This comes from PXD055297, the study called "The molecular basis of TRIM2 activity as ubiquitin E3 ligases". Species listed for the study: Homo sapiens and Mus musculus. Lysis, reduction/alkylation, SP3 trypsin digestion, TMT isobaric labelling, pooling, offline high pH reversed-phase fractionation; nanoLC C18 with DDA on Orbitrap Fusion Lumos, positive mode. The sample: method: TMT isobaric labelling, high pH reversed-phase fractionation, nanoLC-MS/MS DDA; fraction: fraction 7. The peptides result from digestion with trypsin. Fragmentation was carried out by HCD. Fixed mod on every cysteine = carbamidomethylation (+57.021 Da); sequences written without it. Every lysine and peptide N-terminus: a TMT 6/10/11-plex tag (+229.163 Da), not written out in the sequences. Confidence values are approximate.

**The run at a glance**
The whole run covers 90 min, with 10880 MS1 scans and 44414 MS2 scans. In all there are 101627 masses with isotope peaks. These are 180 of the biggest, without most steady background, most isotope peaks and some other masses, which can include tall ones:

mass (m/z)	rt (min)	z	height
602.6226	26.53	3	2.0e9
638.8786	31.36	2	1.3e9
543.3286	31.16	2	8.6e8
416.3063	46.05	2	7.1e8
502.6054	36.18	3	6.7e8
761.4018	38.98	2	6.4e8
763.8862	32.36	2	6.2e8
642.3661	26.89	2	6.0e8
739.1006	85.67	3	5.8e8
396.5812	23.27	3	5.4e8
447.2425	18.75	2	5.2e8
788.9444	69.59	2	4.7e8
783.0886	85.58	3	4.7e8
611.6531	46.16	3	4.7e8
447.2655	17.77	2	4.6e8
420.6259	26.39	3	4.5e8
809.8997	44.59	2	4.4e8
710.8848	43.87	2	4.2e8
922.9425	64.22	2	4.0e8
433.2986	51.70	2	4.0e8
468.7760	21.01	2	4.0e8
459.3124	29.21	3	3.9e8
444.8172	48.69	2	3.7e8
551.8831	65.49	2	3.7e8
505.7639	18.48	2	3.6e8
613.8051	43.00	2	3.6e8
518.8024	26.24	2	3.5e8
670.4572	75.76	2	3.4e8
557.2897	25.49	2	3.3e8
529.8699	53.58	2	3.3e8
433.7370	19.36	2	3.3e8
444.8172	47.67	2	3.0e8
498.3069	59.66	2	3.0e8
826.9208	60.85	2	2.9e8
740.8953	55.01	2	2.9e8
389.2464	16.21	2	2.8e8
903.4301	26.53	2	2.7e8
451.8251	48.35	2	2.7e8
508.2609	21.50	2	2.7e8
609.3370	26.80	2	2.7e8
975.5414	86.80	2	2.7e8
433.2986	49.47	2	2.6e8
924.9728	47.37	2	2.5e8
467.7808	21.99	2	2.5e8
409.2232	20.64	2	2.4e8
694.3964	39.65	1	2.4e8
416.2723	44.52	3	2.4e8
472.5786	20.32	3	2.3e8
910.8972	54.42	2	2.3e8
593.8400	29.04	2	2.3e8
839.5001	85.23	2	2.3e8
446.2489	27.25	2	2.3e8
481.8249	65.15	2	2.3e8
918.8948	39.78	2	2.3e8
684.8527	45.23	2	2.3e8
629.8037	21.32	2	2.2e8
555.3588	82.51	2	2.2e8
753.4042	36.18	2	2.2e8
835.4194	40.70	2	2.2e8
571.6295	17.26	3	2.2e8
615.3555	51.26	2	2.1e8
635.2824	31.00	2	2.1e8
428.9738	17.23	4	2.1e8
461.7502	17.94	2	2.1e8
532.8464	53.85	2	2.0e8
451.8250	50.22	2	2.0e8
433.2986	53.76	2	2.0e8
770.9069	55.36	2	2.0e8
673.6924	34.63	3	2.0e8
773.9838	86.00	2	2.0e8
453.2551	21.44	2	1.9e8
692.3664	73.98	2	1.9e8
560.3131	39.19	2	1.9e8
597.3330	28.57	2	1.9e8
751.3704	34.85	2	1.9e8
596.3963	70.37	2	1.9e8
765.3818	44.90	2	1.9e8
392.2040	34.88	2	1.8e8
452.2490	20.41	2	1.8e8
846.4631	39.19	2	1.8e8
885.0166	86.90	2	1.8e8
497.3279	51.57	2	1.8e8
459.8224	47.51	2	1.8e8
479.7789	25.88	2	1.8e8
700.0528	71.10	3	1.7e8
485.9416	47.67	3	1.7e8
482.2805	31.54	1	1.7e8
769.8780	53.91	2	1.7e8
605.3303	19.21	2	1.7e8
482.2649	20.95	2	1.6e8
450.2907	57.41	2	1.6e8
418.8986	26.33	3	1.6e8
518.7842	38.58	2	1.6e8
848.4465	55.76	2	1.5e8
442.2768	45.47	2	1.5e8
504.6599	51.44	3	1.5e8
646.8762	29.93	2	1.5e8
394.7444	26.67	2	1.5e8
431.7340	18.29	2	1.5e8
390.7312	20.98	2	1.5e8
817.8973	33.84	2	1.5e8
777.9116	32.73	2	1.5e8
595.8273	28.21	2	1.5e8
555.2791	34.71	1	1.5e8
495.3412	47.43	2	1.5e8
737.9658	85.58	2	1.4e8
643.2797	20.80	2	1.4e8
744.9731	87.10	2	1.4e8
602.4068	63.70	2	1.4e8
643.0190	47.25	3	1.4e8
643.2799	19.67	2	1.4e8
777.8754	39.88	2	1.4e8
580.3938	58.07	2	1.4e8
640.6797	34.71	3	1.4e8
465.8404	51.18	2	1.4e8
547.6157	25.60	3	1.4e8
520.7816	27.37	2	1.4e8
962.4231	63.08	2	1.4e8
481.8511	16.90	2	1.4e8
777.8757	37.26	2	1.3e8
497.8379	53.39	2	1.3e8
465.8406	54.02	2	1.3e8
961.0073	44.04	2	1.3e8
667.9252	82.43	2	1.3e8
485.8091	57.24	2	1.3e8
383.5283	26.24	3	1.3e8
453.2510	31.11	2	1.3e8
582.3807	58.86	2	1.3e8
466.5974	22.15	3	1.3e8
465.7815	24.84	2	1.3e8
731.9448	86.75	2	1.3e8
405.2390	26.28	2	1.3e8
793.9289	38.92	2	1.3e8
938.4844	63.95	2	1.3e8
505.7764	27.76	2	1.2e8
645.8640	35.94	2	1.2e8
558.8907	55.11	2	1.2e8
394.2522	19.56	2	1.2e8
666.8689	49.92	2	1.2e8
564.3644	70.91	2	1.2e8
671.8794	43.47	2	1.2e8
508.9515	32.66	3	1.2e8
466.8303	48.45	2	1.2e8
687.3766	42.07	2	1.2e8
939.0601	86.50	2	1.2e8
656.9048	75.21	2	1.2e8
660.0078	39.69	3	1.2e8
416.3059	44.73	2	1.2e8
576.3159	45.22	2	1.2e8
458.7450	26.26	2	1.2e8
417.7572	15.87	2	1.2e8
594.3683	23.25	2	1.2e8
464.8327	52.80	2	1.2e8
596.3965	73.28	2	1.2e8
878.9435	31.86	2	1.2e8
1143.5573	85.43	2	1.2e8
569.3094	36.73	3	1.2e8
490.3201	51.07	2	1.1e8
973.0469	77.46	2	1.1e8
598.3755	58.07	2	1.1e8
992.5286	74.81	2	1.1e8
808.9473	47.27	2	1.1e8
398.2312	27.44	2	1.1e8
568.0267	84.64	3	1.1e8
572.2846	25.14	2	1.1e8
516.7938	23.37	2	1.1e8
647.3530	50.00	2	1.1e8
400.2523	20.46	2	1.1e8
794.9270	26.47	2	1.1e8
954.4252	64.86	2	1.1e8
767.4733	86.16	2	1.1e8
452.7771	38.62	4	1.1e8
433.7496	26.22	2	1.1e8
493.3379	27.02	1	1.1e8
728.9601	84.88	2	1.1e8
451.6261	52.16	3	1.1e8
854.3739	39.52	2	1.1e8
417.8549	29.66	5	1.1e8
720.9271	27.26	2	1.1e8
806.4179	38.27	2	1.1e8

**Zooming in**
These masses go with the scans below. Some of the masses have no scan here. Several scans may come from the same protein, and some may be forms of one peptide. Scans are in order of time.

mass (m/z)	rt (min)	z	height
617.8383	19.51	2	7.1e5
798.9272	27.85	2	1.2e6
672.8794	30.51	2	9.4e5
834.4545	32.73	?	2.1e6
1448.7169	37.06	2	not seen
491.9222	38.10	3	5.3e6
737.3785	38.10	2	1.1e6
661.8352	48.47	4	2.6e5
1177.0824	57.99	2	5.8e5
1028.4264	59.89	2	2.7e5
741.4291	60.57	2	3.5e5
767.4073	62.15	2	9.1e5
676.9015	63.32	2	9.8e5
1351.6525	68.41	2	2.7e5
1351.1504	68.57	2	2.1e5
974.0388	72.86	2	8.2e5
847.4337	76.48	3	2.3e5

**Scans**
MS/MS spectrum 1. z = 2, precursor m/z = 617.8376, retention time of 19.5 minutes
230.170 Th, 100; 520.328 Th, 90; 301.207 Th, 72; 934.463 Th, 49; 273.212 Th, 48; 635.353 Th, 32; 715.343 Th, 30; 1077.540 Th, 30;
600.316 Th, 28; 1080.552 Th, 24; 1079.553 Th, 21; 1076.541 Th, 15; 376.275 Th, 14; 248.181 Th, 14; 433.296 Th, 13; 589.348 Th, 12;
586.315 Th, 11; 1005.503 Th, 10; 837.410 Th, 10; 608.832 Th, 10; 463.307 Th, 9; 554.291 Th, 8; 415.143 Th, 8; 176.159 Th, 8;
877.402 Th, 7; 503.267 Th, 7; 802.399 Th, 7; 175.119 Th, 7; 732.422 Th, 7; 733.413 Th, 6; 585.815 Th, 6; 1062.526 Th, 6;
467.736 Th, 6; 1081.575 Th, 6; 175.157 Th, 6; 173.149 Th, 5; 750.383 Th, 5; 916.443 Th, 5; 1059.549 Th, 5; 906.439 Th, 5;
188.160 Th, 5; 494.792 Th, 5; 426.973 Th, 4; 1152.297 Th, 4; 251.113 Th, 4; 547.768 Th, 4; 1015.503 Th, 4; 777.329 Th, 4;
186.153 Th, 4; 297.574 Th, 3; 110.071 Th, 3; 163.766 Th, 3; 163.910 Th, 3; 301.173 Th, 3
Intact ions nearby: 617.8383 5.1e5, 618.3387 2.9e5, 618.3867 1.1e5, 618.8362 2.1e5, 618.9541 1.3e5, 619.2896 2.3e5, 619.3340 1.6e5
Assignment: APSDN[Deamidated]GSK
Reliability: confident
Not ruled out: none in contention
Explained peaks:
mz,ion
376.275,y(1)
463.307,y(2)
520.328,y(3)
635.353,y(4)
750.383,y(5)
837.410,y(6)
934.463,y(7)
467.736,y(7)++
301.207,b(1)
600.316,b(4)
715.343,b(5)
916.443,y(7)-H2O
273.212,a(1)
608.832,prec-H2O++
415.143,PSDN[Deamidated] internal
230.170,tag ion

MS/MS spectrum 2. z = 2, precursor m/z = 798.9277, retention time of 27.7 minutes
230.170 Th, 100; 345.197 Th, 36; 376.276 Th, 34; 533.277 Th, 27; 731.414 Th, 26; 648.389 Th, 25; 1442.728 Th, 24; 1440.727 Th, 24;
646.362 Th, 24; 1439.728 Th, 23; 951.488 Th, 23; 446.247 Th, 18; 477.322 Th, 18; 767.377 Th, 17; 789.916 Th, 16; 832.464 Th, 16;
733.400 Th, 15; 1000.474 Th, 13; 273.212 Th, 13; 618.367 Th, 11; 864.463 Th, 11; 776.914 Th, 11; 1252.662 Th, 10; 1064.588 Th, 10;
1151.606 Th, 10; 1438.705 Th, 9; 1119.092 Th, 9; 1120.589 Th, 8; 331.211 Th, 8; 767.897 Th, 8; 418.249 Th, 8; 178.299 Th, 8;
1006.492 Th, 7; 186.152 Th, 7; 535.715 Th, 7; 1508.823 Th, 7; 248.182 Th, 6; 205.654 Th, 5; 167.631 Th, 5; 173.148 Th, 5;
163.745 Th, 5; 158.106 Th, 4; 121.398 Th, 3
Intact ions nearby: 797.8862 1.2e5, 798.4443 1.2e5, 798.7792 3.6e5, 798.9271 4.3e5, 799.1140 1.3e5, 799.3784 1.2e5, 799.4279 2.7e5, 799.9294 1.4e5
Assignment: DTSLSSEGNTK
Reliability: confident
Not ruled out: none in contention
Explained peaks:
mz,ion
376.276,y(1)
477.322,y(2)
648.389,y(4)
864.463,y(6)
951.488,y(7)
1064.588,y(8)
1151.606,y(9)
1252.662,y(10)
345.197,b(1)
446.247,b(2)
533.277,b(3)
646.362,b(4)
733.400,b(5)
1006.492,b(8)
418.249,a(2)
618.367,a(4)
789.916,prec-H2O++
230.170,tag ion

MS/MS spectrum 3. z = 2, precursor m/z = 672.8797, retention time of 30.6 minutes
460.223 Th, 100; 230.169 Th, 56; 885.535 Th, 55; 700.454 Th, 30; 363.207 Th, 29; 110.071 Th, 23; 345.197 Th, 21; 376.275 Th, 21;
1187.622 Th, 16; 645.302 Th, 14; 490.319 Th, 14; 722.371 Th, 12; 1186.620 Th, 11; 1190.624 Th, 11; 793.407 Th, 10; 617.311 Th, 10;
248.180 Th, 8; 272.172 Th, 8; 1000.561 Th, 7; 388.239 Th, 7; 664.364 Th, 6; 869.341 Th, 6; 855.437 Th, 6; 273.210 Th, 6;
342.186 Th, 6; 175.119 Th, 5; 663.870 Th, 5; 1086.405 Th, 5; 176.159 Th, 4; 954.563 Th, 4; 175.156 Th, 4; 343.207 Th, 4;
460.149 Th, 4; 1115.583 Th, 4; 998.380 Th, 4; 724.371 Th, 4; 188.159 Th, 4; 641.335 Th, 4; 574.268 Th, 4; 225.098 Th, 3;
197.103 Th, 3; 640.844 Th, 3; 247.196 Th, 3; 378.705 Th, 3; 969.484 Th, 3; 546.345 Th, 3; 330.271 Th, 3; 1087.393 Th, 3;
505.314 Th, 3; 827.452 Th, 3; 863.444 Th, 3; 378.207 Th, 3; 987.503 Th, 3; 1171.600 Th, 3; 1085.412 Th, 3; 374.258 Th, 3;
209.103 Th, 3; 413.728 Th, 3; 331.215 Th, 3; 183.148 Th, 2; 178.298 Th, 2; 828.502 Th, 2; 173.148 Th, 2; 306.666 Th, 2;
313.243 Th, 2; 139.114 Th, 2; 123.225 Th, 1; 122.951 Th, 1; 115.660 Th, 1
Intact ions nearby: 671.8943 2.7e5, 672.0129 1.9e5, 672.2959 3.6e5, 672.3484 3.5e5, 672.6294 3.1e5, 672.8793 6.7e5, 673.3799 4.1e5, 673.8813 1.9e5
Assignment: DN[Deamidated]GGAPINK
Reliability: confident
Not ruled out: none in contention
Explained peaks:
mz,ion
376.275,y(1)
490.319,y(2)
700.454,y(4)
885.535,y(7)
1000.561,y(8)
345.197,b(1)
460.223,b(2)
574.268,b(4)
645.302,b(5)
855.437,b(7)
969.484,b(8)
617.311,a(5)
663.870,prec-H2O++
664.364,prec-NH3++
230.169,tag ion

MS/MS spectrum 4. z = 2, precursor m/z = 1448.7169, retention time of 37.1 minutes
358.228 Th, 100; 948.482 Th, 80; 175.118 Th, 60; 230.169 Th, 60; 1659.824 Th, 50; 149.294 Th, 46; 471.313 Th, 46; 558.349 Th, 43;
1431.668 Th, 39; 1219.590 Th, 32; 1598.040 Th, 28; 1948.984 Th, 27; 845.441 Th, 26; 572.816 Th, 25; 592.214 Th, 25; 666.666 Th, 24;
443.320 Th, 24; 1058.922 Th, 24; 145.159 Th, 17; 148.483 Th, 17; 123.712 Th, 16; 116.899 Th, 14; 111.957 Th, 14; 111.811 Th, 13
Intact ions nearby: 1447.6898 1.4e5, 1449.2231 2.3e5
Assignment: QLSTSSDTSTPTSSGSQVAASTSQPVR
Reliability: fairly confident
Not ruled out: none in contention
Explained peaks:
mz,ion
175.118,y(1)
845.441,y(8)
1659.824,y(17)
358.228,b(1)
471.313,b(2)
558.349,b(3)
948.482,b(7)
1219.590,b(10)-H2O
443.320,a(2)
230.169,tag ion

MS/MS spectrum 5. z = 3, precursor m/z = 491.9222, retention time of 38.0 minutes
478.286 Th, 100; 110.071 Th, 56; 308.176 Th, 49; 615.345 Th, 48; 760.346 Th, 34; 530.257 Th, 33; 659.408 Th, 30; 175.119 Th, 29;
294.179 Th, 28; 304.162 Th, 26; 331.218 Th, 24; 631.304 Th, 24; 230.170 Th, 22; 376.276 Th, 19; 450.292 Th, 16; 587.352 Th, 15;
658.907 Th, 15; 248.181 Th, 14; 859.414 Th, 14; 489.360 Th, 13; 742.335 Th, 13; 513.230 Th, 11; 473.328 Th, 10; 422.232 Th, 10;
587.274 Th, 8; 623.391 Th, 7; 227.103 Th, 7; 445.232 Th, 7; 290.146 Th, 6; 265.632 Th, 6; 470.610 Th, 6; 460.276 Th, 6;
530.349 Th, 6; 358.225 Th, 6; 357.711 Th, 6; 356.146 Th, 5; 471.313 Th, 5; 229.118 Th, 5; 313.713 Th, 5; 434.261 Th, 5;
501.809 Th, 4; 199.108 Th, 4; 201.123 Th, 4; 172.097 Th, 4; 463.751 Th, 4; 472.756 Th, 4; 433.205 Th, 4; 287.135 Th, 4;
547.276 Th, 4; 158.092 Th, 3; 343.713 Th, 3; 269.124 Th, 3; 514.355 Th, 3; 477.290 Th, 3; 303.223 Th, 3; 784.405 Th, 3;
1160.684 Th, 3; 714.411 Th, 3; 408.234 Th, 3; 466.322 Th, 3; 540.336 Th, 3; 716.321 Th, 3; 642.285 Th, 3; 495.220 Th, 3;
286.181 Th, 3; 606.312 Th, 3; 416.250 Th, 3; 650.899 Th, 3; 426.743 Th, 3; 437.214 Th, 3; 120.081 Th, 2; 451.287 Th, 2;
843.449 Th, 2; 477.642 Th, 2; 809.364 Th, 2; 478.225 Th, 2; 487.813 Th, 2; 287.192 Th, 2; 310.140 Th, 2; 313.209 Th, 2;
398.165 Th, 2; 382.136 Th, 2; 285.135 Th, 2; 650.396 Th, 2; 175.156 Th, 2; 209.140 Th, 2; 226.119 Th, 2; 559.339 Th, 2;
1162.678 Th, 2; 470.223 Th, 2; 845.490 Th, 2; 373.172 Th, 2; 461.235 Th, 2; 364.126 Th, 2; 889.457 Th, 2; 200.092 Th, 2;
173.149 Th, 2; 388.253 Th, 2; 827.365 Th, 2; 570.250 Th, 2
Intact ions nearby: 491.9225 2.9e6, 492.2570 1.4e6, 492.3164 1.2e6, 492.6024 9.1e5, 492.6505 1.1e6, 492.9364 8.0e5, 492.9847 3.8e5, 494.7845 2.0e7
Assignment: TFHVETPEER
Reliability: confident
Not ruled out: none in contention
Explained peaks:
mz,ion
175.119,y(1)
304.162,y(2)
433.205,y(3)
530.257,y(4)
265.632,y(4)++
631.304,y(5)
760.346,y(6)
859.414,y(7)
331.218,b(1)
478.286,b(2)
615.345,b(3)
308.176,b(3)++
714.411,b(4)
357.711,b(4)++
843.449,b(5)
422.232,b(5)++
472.756,b(6)++
158.092,y(1)-NH3
287.135,y(2)-NH3
513.230,y(4)-NH3
742.335,y(6)-H2O
460.276,b(2)-H2O
463.751,b(6)-H2O++
303.223,a(1)
450.292,a(2)
587.352,a(3)
199.108,TP internal
201.123,VE-CO internal
227.103,PE internal
229.118,VE internal
285.135,FH internal
356.146,PEE internal
110.071,immonium H
120.081,immonium F
230.170,tag ion

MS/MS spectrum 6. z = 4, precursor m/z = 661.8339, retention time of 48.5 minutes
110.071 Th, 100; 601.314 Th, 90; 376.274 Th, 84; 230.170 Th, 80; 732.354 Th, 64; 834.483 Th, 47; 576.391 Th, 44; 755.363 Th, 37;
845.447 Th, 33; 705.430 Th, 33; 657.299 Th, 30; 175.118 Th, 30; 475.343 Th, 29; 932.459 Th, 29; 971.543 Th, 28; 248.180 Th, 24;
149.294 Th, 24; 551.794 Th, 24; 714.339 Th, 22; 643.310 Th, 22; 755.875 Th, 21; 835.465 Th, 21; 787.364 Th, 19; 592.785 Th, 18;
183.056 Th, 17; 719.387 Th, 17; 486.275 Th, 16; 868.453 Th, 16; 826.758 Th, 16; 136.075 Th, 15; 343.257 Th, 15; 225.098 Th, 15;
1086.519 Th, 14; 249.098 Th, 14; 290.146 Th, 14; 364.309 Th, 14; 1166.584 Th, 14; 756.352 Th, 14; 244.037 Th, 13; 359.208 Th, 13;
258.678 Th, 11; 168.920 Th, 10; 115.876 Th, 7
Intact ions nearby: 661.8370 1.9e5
Assignment: QQDMISHDELM[Oxidation]VHEETVK as its M+1 isotope
Reliability: confident
Not ruled out: none in contention
Explained peaks:
mz,ion
376.274,y(1)
475.343,y(2)
576.391,y(3)
705.430,y(4)
834.483,y(5)
971.543,y(6)
486.275,y(6)++
601.314,b(3)
732.354,b(4)
845.447,b(5)
932.459,b(6)
592.785,b(8)++
657.299,b(9)++
787.364,b(11)++
714.339,b(4)-H2O
225.098,SH internal
110.071,immonium H
230.170,tag ion

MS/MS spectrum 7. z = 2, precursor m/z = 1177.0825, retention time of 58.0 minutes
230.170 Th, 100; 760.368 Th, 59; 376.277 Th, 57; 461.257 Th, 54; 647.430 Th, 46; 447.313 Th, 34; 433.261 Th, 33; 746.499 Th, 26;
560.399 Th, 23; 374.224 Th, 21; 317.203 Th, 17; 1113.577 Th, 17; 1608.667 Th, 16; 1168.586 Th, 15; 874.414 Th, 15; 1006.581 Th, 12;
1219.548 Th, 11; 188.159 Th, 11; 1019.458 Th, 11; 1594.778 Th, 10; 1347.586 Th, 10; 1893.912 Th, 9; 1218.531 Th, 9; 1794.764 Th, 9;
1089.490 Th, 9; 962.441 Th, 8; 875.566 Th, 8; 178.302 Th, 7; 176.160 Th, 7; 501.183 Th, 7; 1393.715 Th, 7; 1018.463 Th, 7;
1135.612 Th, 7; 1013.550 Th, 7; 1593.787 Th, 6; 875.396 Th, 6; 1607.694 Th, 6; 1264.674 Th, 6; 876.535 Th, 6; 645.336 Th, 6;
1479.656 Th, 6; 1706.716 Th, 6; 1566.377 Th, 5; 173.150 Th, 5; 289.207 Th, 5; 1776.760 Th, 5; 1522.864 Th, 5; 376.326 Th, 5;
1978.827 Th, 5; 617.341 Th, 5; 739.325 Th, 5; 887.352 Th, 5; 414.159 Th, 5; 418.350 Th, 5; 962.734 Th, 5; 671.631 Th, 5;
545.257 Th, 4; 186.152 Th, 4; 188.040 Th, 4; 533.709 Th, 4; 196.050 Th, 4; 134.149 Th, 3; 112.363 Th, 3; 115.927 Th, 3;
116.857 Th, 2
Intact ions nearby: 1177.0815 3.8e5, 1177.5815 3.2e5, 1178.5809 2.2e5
Assignment: SGSPSDNSGAEEMEVSLAK
Reliability: confident
Not ruled out: none in contention
Explained peaks:
mz,ion
376.277,y(1)
447.313,y(2)
560.399,y(3)
647.430,y(4)
746.499,y(5)
1006.581,y(7)
1135.612,y(8)
1264.674,y(9)
1593.787,y(13)
317.203,b(1)
374.224,b(2)
461.257,b(3)
645.336,b(5)
760.368,b(6)
874.414,b(7)
1018.463,b(9)
1089.490,b(10)
1218.531,b(11)
1347.586,b(12)
1706.716,b(15)
1776.760,b(16)-NH3
289.207,a(1)
433.261,a(3)
1168.586,prec-NH3++
414.159,PSDN internal
230.170,tag ion
1594.778,y(13) isotope

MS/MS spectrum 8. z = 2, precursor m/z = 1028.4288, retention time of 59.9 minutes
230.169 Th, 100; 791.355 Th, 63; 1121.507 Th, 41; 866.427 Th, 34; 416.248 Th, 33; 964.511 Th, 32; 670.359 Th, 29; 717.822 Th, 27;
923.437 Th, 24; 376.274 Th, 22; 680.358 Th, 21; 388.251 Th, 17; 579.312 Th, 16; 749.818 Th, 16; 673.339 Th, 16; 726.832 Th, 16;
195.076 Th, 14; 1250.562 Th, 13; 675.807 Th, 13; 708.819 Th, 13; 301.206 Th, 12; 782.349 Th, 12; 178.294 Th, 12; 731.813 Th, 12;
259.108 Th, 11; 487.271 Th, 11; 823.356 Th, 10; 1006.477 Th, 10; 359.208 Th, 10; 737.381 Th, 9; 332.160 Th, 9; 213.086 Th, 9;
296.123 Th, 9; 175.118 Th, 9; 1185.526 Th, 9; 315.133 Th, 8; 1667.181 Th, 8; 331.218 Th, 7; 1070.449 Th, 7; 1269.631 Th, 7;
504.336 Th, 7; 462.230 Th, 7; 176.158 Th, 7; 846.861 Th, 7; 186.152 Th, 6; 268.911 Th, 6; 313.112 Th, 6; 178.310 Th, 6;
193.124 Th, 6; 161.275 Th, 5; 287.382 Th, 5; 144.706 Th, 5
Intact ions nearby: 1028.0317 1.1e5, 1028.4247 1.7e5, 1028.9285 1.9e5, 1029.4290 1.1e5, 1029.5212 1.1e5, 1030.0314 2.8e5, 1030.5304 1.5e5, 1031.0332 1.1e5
Assignment: unknown

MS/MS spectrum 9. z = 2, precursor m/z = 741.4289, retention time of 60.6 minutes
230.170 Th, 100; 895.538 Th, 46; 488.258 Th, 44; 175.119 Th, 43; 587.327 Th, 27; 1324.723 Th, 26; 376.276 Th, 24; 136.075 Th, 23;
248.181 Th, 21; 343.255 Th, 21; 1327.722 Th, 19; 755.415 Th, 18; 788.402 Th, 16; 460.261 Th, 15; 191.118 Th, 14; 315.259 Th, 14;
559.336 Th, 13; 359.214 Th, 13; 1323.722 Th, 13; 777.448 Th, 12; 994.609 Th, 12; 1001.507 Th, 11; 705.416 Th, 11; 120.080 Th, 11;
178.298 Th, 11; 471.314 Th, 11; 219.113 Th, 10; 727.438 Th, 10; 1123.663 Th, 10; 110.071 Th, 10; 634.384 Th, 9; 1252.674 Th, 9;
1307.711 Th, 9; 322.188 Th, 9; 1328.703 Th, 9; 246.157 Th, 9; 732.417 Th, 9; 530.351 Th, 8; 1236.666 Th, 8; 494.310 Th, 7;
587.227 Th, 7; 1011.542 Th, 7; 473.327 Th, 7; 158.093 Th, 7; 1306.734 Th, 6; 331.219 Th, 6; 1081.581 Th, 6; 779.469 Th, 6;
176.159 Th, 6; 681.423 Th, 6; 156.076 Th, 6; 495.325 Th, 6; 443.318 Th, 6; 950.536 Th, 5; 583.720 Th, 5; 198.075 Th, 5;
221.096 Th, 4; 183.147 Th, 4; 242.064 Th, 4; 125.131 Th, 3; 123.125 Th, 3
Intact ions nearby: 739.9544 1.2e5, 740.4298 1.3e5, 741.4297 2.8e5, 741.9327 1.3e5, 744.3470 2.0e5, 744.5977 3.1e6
Assignment: EEVPAPTAGLLR
Reliability: fairly confident
Not ruled out: none in contention
Explained peaks:
mz,ion
175.119,y(1)
727.438,y(7)
895.538,y(9)
994.609,y(10)
1123.663,y(11)
359.214,b(1)
488.258,b(2)
587.327,b(3)
755.415,b(5)
1081.581,b(9)
158.093,y(1)-NH3
331.219,a(1)
460.261,a(2)
559.336,a(3)
732.417,prec-H2O++
230.170,tag ion

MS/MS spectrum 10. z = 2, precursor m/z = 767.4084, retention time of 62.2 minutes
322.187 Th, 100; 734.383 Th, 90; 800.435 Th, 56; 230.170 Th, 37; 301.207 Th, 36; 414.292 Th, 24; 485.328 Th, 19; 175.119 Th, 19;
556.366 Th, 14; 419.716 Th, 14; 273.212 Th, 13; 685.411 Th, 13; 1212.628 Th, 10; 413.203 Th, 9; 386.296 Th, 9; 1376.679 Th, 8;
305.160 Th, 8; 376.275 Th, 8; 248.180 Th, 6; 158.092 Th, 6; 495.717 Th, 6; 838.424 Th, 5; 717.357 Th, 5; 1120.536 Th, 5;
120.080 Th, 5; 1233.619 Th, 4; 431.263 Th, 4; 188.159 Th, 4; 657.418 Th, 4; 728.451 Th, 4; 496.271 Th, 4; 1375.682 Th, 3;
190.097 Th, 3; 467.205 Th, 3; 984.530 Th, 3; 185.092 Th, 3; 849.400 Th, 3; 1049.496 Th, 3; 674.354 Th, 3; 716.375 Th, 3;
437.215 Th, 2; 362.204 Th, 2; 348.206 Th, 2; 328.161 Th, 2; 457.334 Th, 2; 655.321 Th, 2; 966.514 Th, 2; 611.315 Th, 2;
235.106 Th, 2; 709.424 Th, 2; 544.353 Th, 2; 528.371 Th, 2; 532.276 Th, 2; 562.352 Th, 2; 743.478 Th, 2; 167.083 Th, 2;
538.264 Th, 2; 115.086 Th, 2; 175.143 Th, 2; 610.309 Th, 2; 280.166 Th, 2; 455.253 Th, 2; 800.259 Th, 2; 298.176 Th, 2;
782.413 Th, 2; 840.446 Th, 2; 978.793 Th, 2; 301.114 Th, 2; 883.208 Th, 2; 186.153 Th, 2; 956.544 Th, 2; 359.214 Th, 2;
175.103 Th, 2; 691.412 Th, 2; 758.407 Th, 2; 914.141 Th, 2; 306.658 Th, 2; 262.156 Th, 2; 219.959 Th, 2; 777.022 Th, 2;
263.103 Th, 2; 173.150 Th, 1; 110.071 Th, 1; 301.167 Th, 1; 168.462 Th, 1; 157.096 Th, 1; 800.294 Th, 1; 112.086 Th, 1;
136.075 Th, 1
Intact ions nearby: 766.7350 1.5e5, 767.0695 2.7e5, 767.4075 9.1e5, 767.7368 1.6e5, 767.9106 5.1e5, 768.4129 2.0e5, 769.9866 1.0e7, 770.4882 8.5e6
Assignment: AIAAEDPSLDFR
Reliability: confident
Not ruled out: none in contention
Explained peaks:
mz,ion
175.119,y(1)
322.187,y(2)
437.215,y(3)
734.383,y(6)
849.400,y(7)
1049.496,y(9)
1120.536,y(10)
1233.619,y(11)
301.207,b(1)
414.292,b(2)
485.328,b(3)
556.366,b(4)
685.411,b(5)
800.435,b(6)
984.530,b(8)
1212.628,b(10)
158.092,y(1)-NH3
305.160,y(2)-NH3
716.375,y(6)-H2O
717.357,y(6)-NH3
782.413,b(6)-H2O
966.514,b(8)-H2O
273.212,a(1)
386.296,a(2)
457.334,a(3)
528.371,a(4)
657.418,a(5)
758.407,prec-H2O++
157.096,PS-CO internal
167.083,PS-H2O internal
185.092,PS internal
235.106,DF-CO internal
263.103,DF internal
280.166,PSL-H2O internal
298.176,PSL internal
413.203,DPSL internal
112.086,immonium R-NH3
120.080,immonium F
230.170,tag ion

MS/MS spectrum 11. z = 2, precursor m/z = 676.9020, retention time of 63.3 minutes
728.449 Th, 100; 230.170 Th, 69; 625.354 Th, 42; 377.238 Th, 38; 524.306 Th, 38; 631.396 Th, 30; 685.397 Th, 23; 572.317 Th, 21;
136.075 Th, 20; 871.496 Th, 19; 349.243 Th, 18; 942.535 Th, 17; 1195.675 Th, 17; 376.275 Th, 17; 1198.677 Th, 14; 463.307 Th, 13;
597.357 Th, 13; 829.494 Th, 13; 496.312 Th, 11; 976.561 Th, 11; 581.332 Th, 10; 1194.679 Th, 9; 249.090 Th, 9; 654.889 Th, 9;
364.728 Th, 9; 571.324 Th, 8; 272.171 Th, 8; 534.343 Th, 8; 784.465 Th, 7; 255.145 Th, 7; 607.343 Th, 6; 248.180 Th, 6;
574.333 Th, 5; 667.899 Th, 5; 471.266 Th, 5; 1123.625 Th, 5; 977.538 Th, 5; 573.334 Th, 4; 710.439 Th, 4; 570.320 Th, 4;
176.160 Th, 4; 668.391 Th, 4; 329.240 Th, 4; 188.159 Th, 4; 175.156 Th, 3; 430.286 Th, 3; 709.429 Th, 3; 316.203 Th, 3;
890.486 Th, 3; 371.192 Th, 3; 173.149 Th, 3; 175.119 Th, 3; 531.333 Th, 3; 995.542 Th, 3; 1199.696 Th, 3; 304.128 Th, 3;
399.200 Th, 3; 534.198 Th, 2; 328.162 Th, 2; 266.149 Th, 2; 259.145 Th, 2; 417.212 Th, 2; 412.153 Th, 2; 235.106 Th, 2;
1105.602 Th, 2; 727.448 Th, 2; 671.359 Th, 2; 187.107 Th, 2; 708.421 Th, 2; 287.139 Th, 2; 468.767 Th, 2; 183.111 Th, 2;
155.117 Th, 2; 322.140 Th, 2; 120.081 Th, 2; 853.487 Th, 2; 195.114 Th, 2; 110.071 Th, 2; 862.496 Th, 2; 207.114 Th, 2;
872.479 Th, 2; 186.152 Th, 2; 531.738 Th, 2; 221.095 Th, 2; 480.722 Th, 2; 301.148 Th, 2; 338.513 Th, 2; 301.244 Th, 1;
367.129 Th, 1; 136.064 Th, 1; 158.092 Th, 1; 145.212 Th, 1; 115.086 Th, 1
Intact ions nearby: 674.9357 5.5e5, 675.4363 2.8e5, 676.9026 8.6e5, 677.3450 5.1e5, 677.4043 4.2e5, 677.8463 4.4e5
Assignment: FFTPPASK
Reliability: confident
Not ruled out: none in contention
Explained peaks:
mz,ion
376.275,y(1)
463.307,y(2)
534.343,y(3)
631.396,y(4)
316.203,y(4)++
728.449,y(5)
364.728,y(5)++
829.494,y(6)
976.561,y(7)
377.238,b(1)
524.306,b(2)
625.354,b(3)
710.439,y(5)-H2O
607.343,b(3)-H2O
872.479,b(6)-H2O
349.243,a(1)
496.312,a(2)
597.357,a(3)
667.899,prec-H2O++
668.391,prec-NH3++
195.114,PP internal
266.149,PPA internal
120.081,immonium F
230.170,tag ion

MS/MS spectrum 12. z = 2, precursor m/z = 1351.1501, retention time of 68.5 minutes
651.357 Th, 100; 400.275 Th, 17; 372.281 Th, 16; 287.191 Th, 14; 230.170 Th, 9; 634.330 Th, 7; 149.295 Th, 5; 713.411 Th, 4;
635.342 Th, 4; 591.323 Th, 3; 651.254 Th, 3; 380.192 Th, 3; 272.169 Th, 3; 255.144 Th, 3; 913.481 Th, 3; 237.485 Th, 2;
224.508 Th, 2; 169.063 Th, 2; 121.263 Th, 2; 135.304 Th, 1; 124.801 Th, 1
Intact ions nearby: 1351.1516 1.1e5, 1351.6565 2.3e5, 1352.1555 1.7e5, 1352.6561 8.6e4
Assignment: GIPSEAESFTTLSCEPDPPNAPR
Reliability: fairly confident
Not ruled out: none in contention
Explained peaks:
mz,ion
272.169,y(2)
651.357,y(6)
287.191,b(1)
400.275,b(2)
913.481,b(7)
255.144,y(2)-NH3
634.330,y(6)-NH3
372.281,a(2)
380.192,PPNA internal
230.170,tag ion

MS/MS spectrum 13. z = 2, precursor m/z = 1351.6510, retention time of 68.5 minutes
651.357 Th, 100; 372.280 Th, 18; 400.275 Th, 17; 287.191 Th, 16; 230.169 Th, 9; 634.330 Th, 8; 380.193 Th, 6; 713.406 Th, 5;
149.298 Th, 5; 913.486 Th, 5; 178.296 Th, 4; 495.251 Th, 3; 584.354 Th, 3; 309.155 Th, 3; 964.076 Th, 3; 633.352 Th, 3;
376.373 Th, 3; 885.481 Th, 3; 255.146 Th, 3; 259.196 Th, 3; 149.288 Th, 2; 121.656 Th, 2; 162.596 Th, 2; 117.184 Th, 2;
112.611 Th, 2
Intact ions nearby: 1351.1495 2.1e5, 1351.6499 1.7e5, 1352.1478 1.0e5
Assignment: GIPSEAESFTTLSCEPDPPNAPR as its M+1 isotope
Reliability: fairly confident
Not ruled out: none in contention
Explained peaks:
mz,ion
651.357,y(6)
287.191,b(1)
400.275,b(2)
584.354,b(4)
713.406,b(5)
913.486,b(7)
255.146,y(2)-NH3
634.330,y(6)-NH3
259.196,a(1)
372.280,a(2)
885.481,a(7)
309.155,PPN internal
380.193,PPNA internal
230.169,tag ion

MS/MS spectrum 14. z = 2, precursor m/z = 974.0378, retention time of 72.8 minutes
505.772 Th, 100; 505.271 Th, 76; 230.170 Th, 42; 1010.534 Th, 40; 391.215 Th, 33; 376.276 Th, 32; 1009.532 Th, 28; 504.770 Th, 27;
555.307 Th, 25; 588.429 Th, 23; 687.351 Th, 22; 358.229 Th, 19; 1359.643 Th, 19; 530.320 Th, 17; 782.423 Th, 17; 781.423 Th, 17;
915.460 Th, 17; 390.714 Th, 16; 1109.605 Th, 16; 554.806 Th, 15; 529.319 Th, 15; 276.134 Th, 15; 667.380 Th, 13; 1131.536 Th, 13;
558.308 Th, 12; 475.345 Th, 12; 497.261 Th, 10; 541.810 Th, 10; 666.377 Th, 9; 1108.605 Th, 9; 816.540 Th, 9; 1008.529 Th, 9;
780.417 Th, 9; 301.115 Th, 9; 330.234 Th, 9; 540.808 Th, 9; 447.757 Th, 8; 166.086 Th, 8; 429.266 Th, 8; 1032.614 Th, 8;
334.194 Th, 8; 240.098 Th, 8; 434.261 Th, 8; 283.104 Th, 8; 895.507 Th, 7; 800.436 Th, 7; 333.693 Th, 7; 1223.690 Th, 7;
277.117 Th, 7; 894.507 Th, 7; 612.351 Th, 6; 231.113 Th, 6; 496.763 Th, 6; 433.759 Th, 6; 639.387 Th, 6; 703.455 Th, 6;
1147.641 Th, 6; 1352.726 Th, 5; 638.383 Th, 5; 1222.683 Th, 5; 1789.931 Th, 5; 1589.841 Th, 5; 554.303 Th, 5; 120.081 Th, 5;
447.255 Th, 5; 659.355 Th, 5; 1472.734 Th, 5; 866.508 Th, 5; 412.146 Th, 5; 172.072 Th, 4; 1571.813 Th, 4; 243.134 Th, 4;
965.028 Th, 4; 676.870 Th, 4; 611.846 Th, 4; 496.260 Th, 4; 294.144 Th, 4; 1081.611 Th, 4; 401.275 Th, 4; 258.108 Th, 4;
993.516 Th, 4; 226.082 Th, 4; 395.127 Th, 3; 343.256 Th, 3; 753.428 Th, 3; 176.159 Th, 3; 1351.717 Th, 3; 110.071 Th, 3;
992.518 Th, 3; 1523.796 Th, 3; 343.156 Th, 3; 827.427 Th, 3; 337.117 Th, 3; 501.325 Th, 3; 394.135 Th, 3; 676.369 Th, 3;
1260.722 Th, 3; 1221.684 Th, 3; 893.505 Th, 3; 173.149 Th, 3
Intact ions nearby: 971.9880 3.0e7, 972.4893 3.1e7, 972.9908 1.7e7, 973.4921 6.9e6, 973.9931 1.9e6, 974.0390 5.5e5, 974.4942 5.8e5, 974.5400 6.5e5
Assignment: QAEEIDTDLDLVK
Reliability: confident
Not ruled out: none in contention
Explained peaks:
mz,ion
376.276,y(1)
475.345,y(2)
588.429,y(3)
703.455,y(4)
816.540,y(5)
1032.614,y(7)
1147.641,y(8)
1260.722,y(9)
1589.841,y(12)
358.229,b(1)
429.266,b(2)
558.308,b(3)
687.351,b(4)
800.436,b(5)
915.460,b(6)
1131.536,b(8)
1359.643,b(10)
1472.734,b(11)
1571.813,b(12)
782.423,b(5)-H2O
330.234,a(1)
401.275,a(2)
659.355,a(4)
965.028,prec-H2O++
230.170,tag ion

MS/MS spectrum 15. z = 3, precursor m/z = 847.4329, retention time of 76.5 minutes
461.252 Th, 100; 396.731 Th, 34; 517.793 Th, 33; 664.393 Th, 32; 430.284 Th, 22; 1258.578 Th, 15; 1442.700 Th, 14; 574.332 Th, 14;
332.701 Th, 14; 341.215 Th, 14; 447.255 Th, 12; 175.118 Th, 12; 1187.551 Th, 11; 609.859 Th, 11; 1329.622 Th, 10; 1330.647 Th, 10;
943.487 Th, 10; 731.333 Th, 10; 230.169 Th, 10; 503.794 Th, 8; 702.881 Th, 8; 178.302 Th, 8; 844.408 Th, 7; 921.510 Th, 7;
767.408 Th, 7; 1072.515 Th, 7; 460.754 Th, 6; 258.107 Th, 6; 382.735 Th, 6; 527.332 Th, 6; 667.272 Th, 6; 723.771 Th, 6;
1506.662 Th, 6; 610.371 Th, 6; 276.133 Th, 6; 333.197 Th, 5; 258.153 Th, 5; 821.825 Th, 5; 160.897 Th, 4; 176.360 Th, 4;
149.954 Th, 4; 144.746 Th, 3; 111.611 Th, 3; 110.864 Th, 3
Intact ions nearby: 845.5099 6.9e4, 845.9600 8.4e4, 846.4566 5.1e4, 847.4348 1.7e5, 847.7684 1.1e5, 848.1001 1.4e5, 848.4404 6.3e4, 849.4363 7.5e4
Assignment: SLPHQEILAADEVLQESEM[Oxidation]R
Reliability: confident
Not ruled out: none in contention
Explained peaks:
mz,ion
175.118,y(1)
667.272,y(5)
430.284,b(2)
527.332,b(3)
664.393,b(4)
332.701,b(4)++
396.731,b(5)++
921.510,b(6)
461.252,b(6)++
517.793,b(7)++
574.332,b(8)++
609.859,b(9)++
702.881,b(11)++
767.408,b(12)++
258.153,y(2)-CH4SO
731.333,y(6)-CH4SO
844.408,y(7)-CH4SO
1187.551,y(10)-CH4SO
1258.578,y(11)-CH4SO
1329.622,y(12)-CH4SO
1442.700,y(13)-CH4SO
258.107,QE internal
341.215,VLQ internal
230.169,tag ion

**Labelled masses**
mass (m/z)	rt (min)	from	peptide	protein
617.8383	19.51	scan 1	APSDN[Deamidated]GSK	Fndc3a
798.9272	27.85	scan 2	DTSLSSEGNTK	Tcf20
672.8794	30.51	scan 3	DN[Deamidated]GGAPINK	Fndc3a
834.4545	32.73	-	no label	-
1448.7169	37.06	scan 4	QLSTSSDTSTPTSSGSQVAASTSQPVR	Kansl1
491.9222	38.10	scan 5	TFHVETPEER	Akt1
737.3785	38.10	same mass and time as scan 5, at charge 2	TFHVETPEER	Akt1
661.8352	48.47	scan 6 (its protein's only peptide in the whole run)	QQDMISHDELM[Oxidation]VHEETVK as its M+1 isotope	Znf148 (rests on one peptide)
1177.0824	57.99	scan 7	SGSPSDNSGAEEMEVSLAK	Akt1
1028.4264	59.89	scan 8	no label	-
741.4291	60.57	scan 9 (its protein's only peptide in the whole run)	EEVPAPTAGLLR	Gse1 (rests on one peptide)
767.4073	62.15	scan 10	AIAAEDPSLDFR	Kansl1
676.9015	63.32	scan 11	FFTPPASK	Virma
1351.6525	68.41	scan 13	GIPSEAESFTTLSCEPDPPNAPR as its M+1 isotope	Fndc3a
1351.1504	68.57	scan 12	GIPSEAESFTTLSCEPDPPNAPR	Fndc3a
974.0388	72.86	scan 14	QAEEIDTDLDLVK	Virma
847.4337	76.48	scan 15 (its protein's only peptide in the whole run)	SLPHQEILAADEVLQESEM[Oxidation]R	Znf148 (rests on one peptide)

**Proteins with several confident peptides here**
- Scans 1, 3, 12 and 13: 3 peptides of Fibronectin type-III domain-containing protein 3A (Fndc3a, Q8BX90). These scans cover residues 356-378, 393-400 and 590-598 of its 1198 residues.
- Scans 4 and 10: 2 peptides of KAT8 regulatory NSL complex subunit 1 (Kansl1, Q80TG1). These scans cover residues 53-64 and 757-783 of its 1036 residues.
- Scans 5 and 7: 2 peptides of RAC-alpha serine/threonine-protein kinase (Akt1, P31750). These scans cover residues 87-96 and 122-140 of its 480 residues.
- Scans 6 and 15: 2 peptides of Zinc finger protein 148 (Znf148, Q61624). These scans cover residues 51-88 of its 794 residues.
- Scans 11 and 14: 2 peptides of Protein virilizer homolog (Virma, A2AIV2). These scans cover residues 1536-1548 and 1705-1712 of its 1811 residues.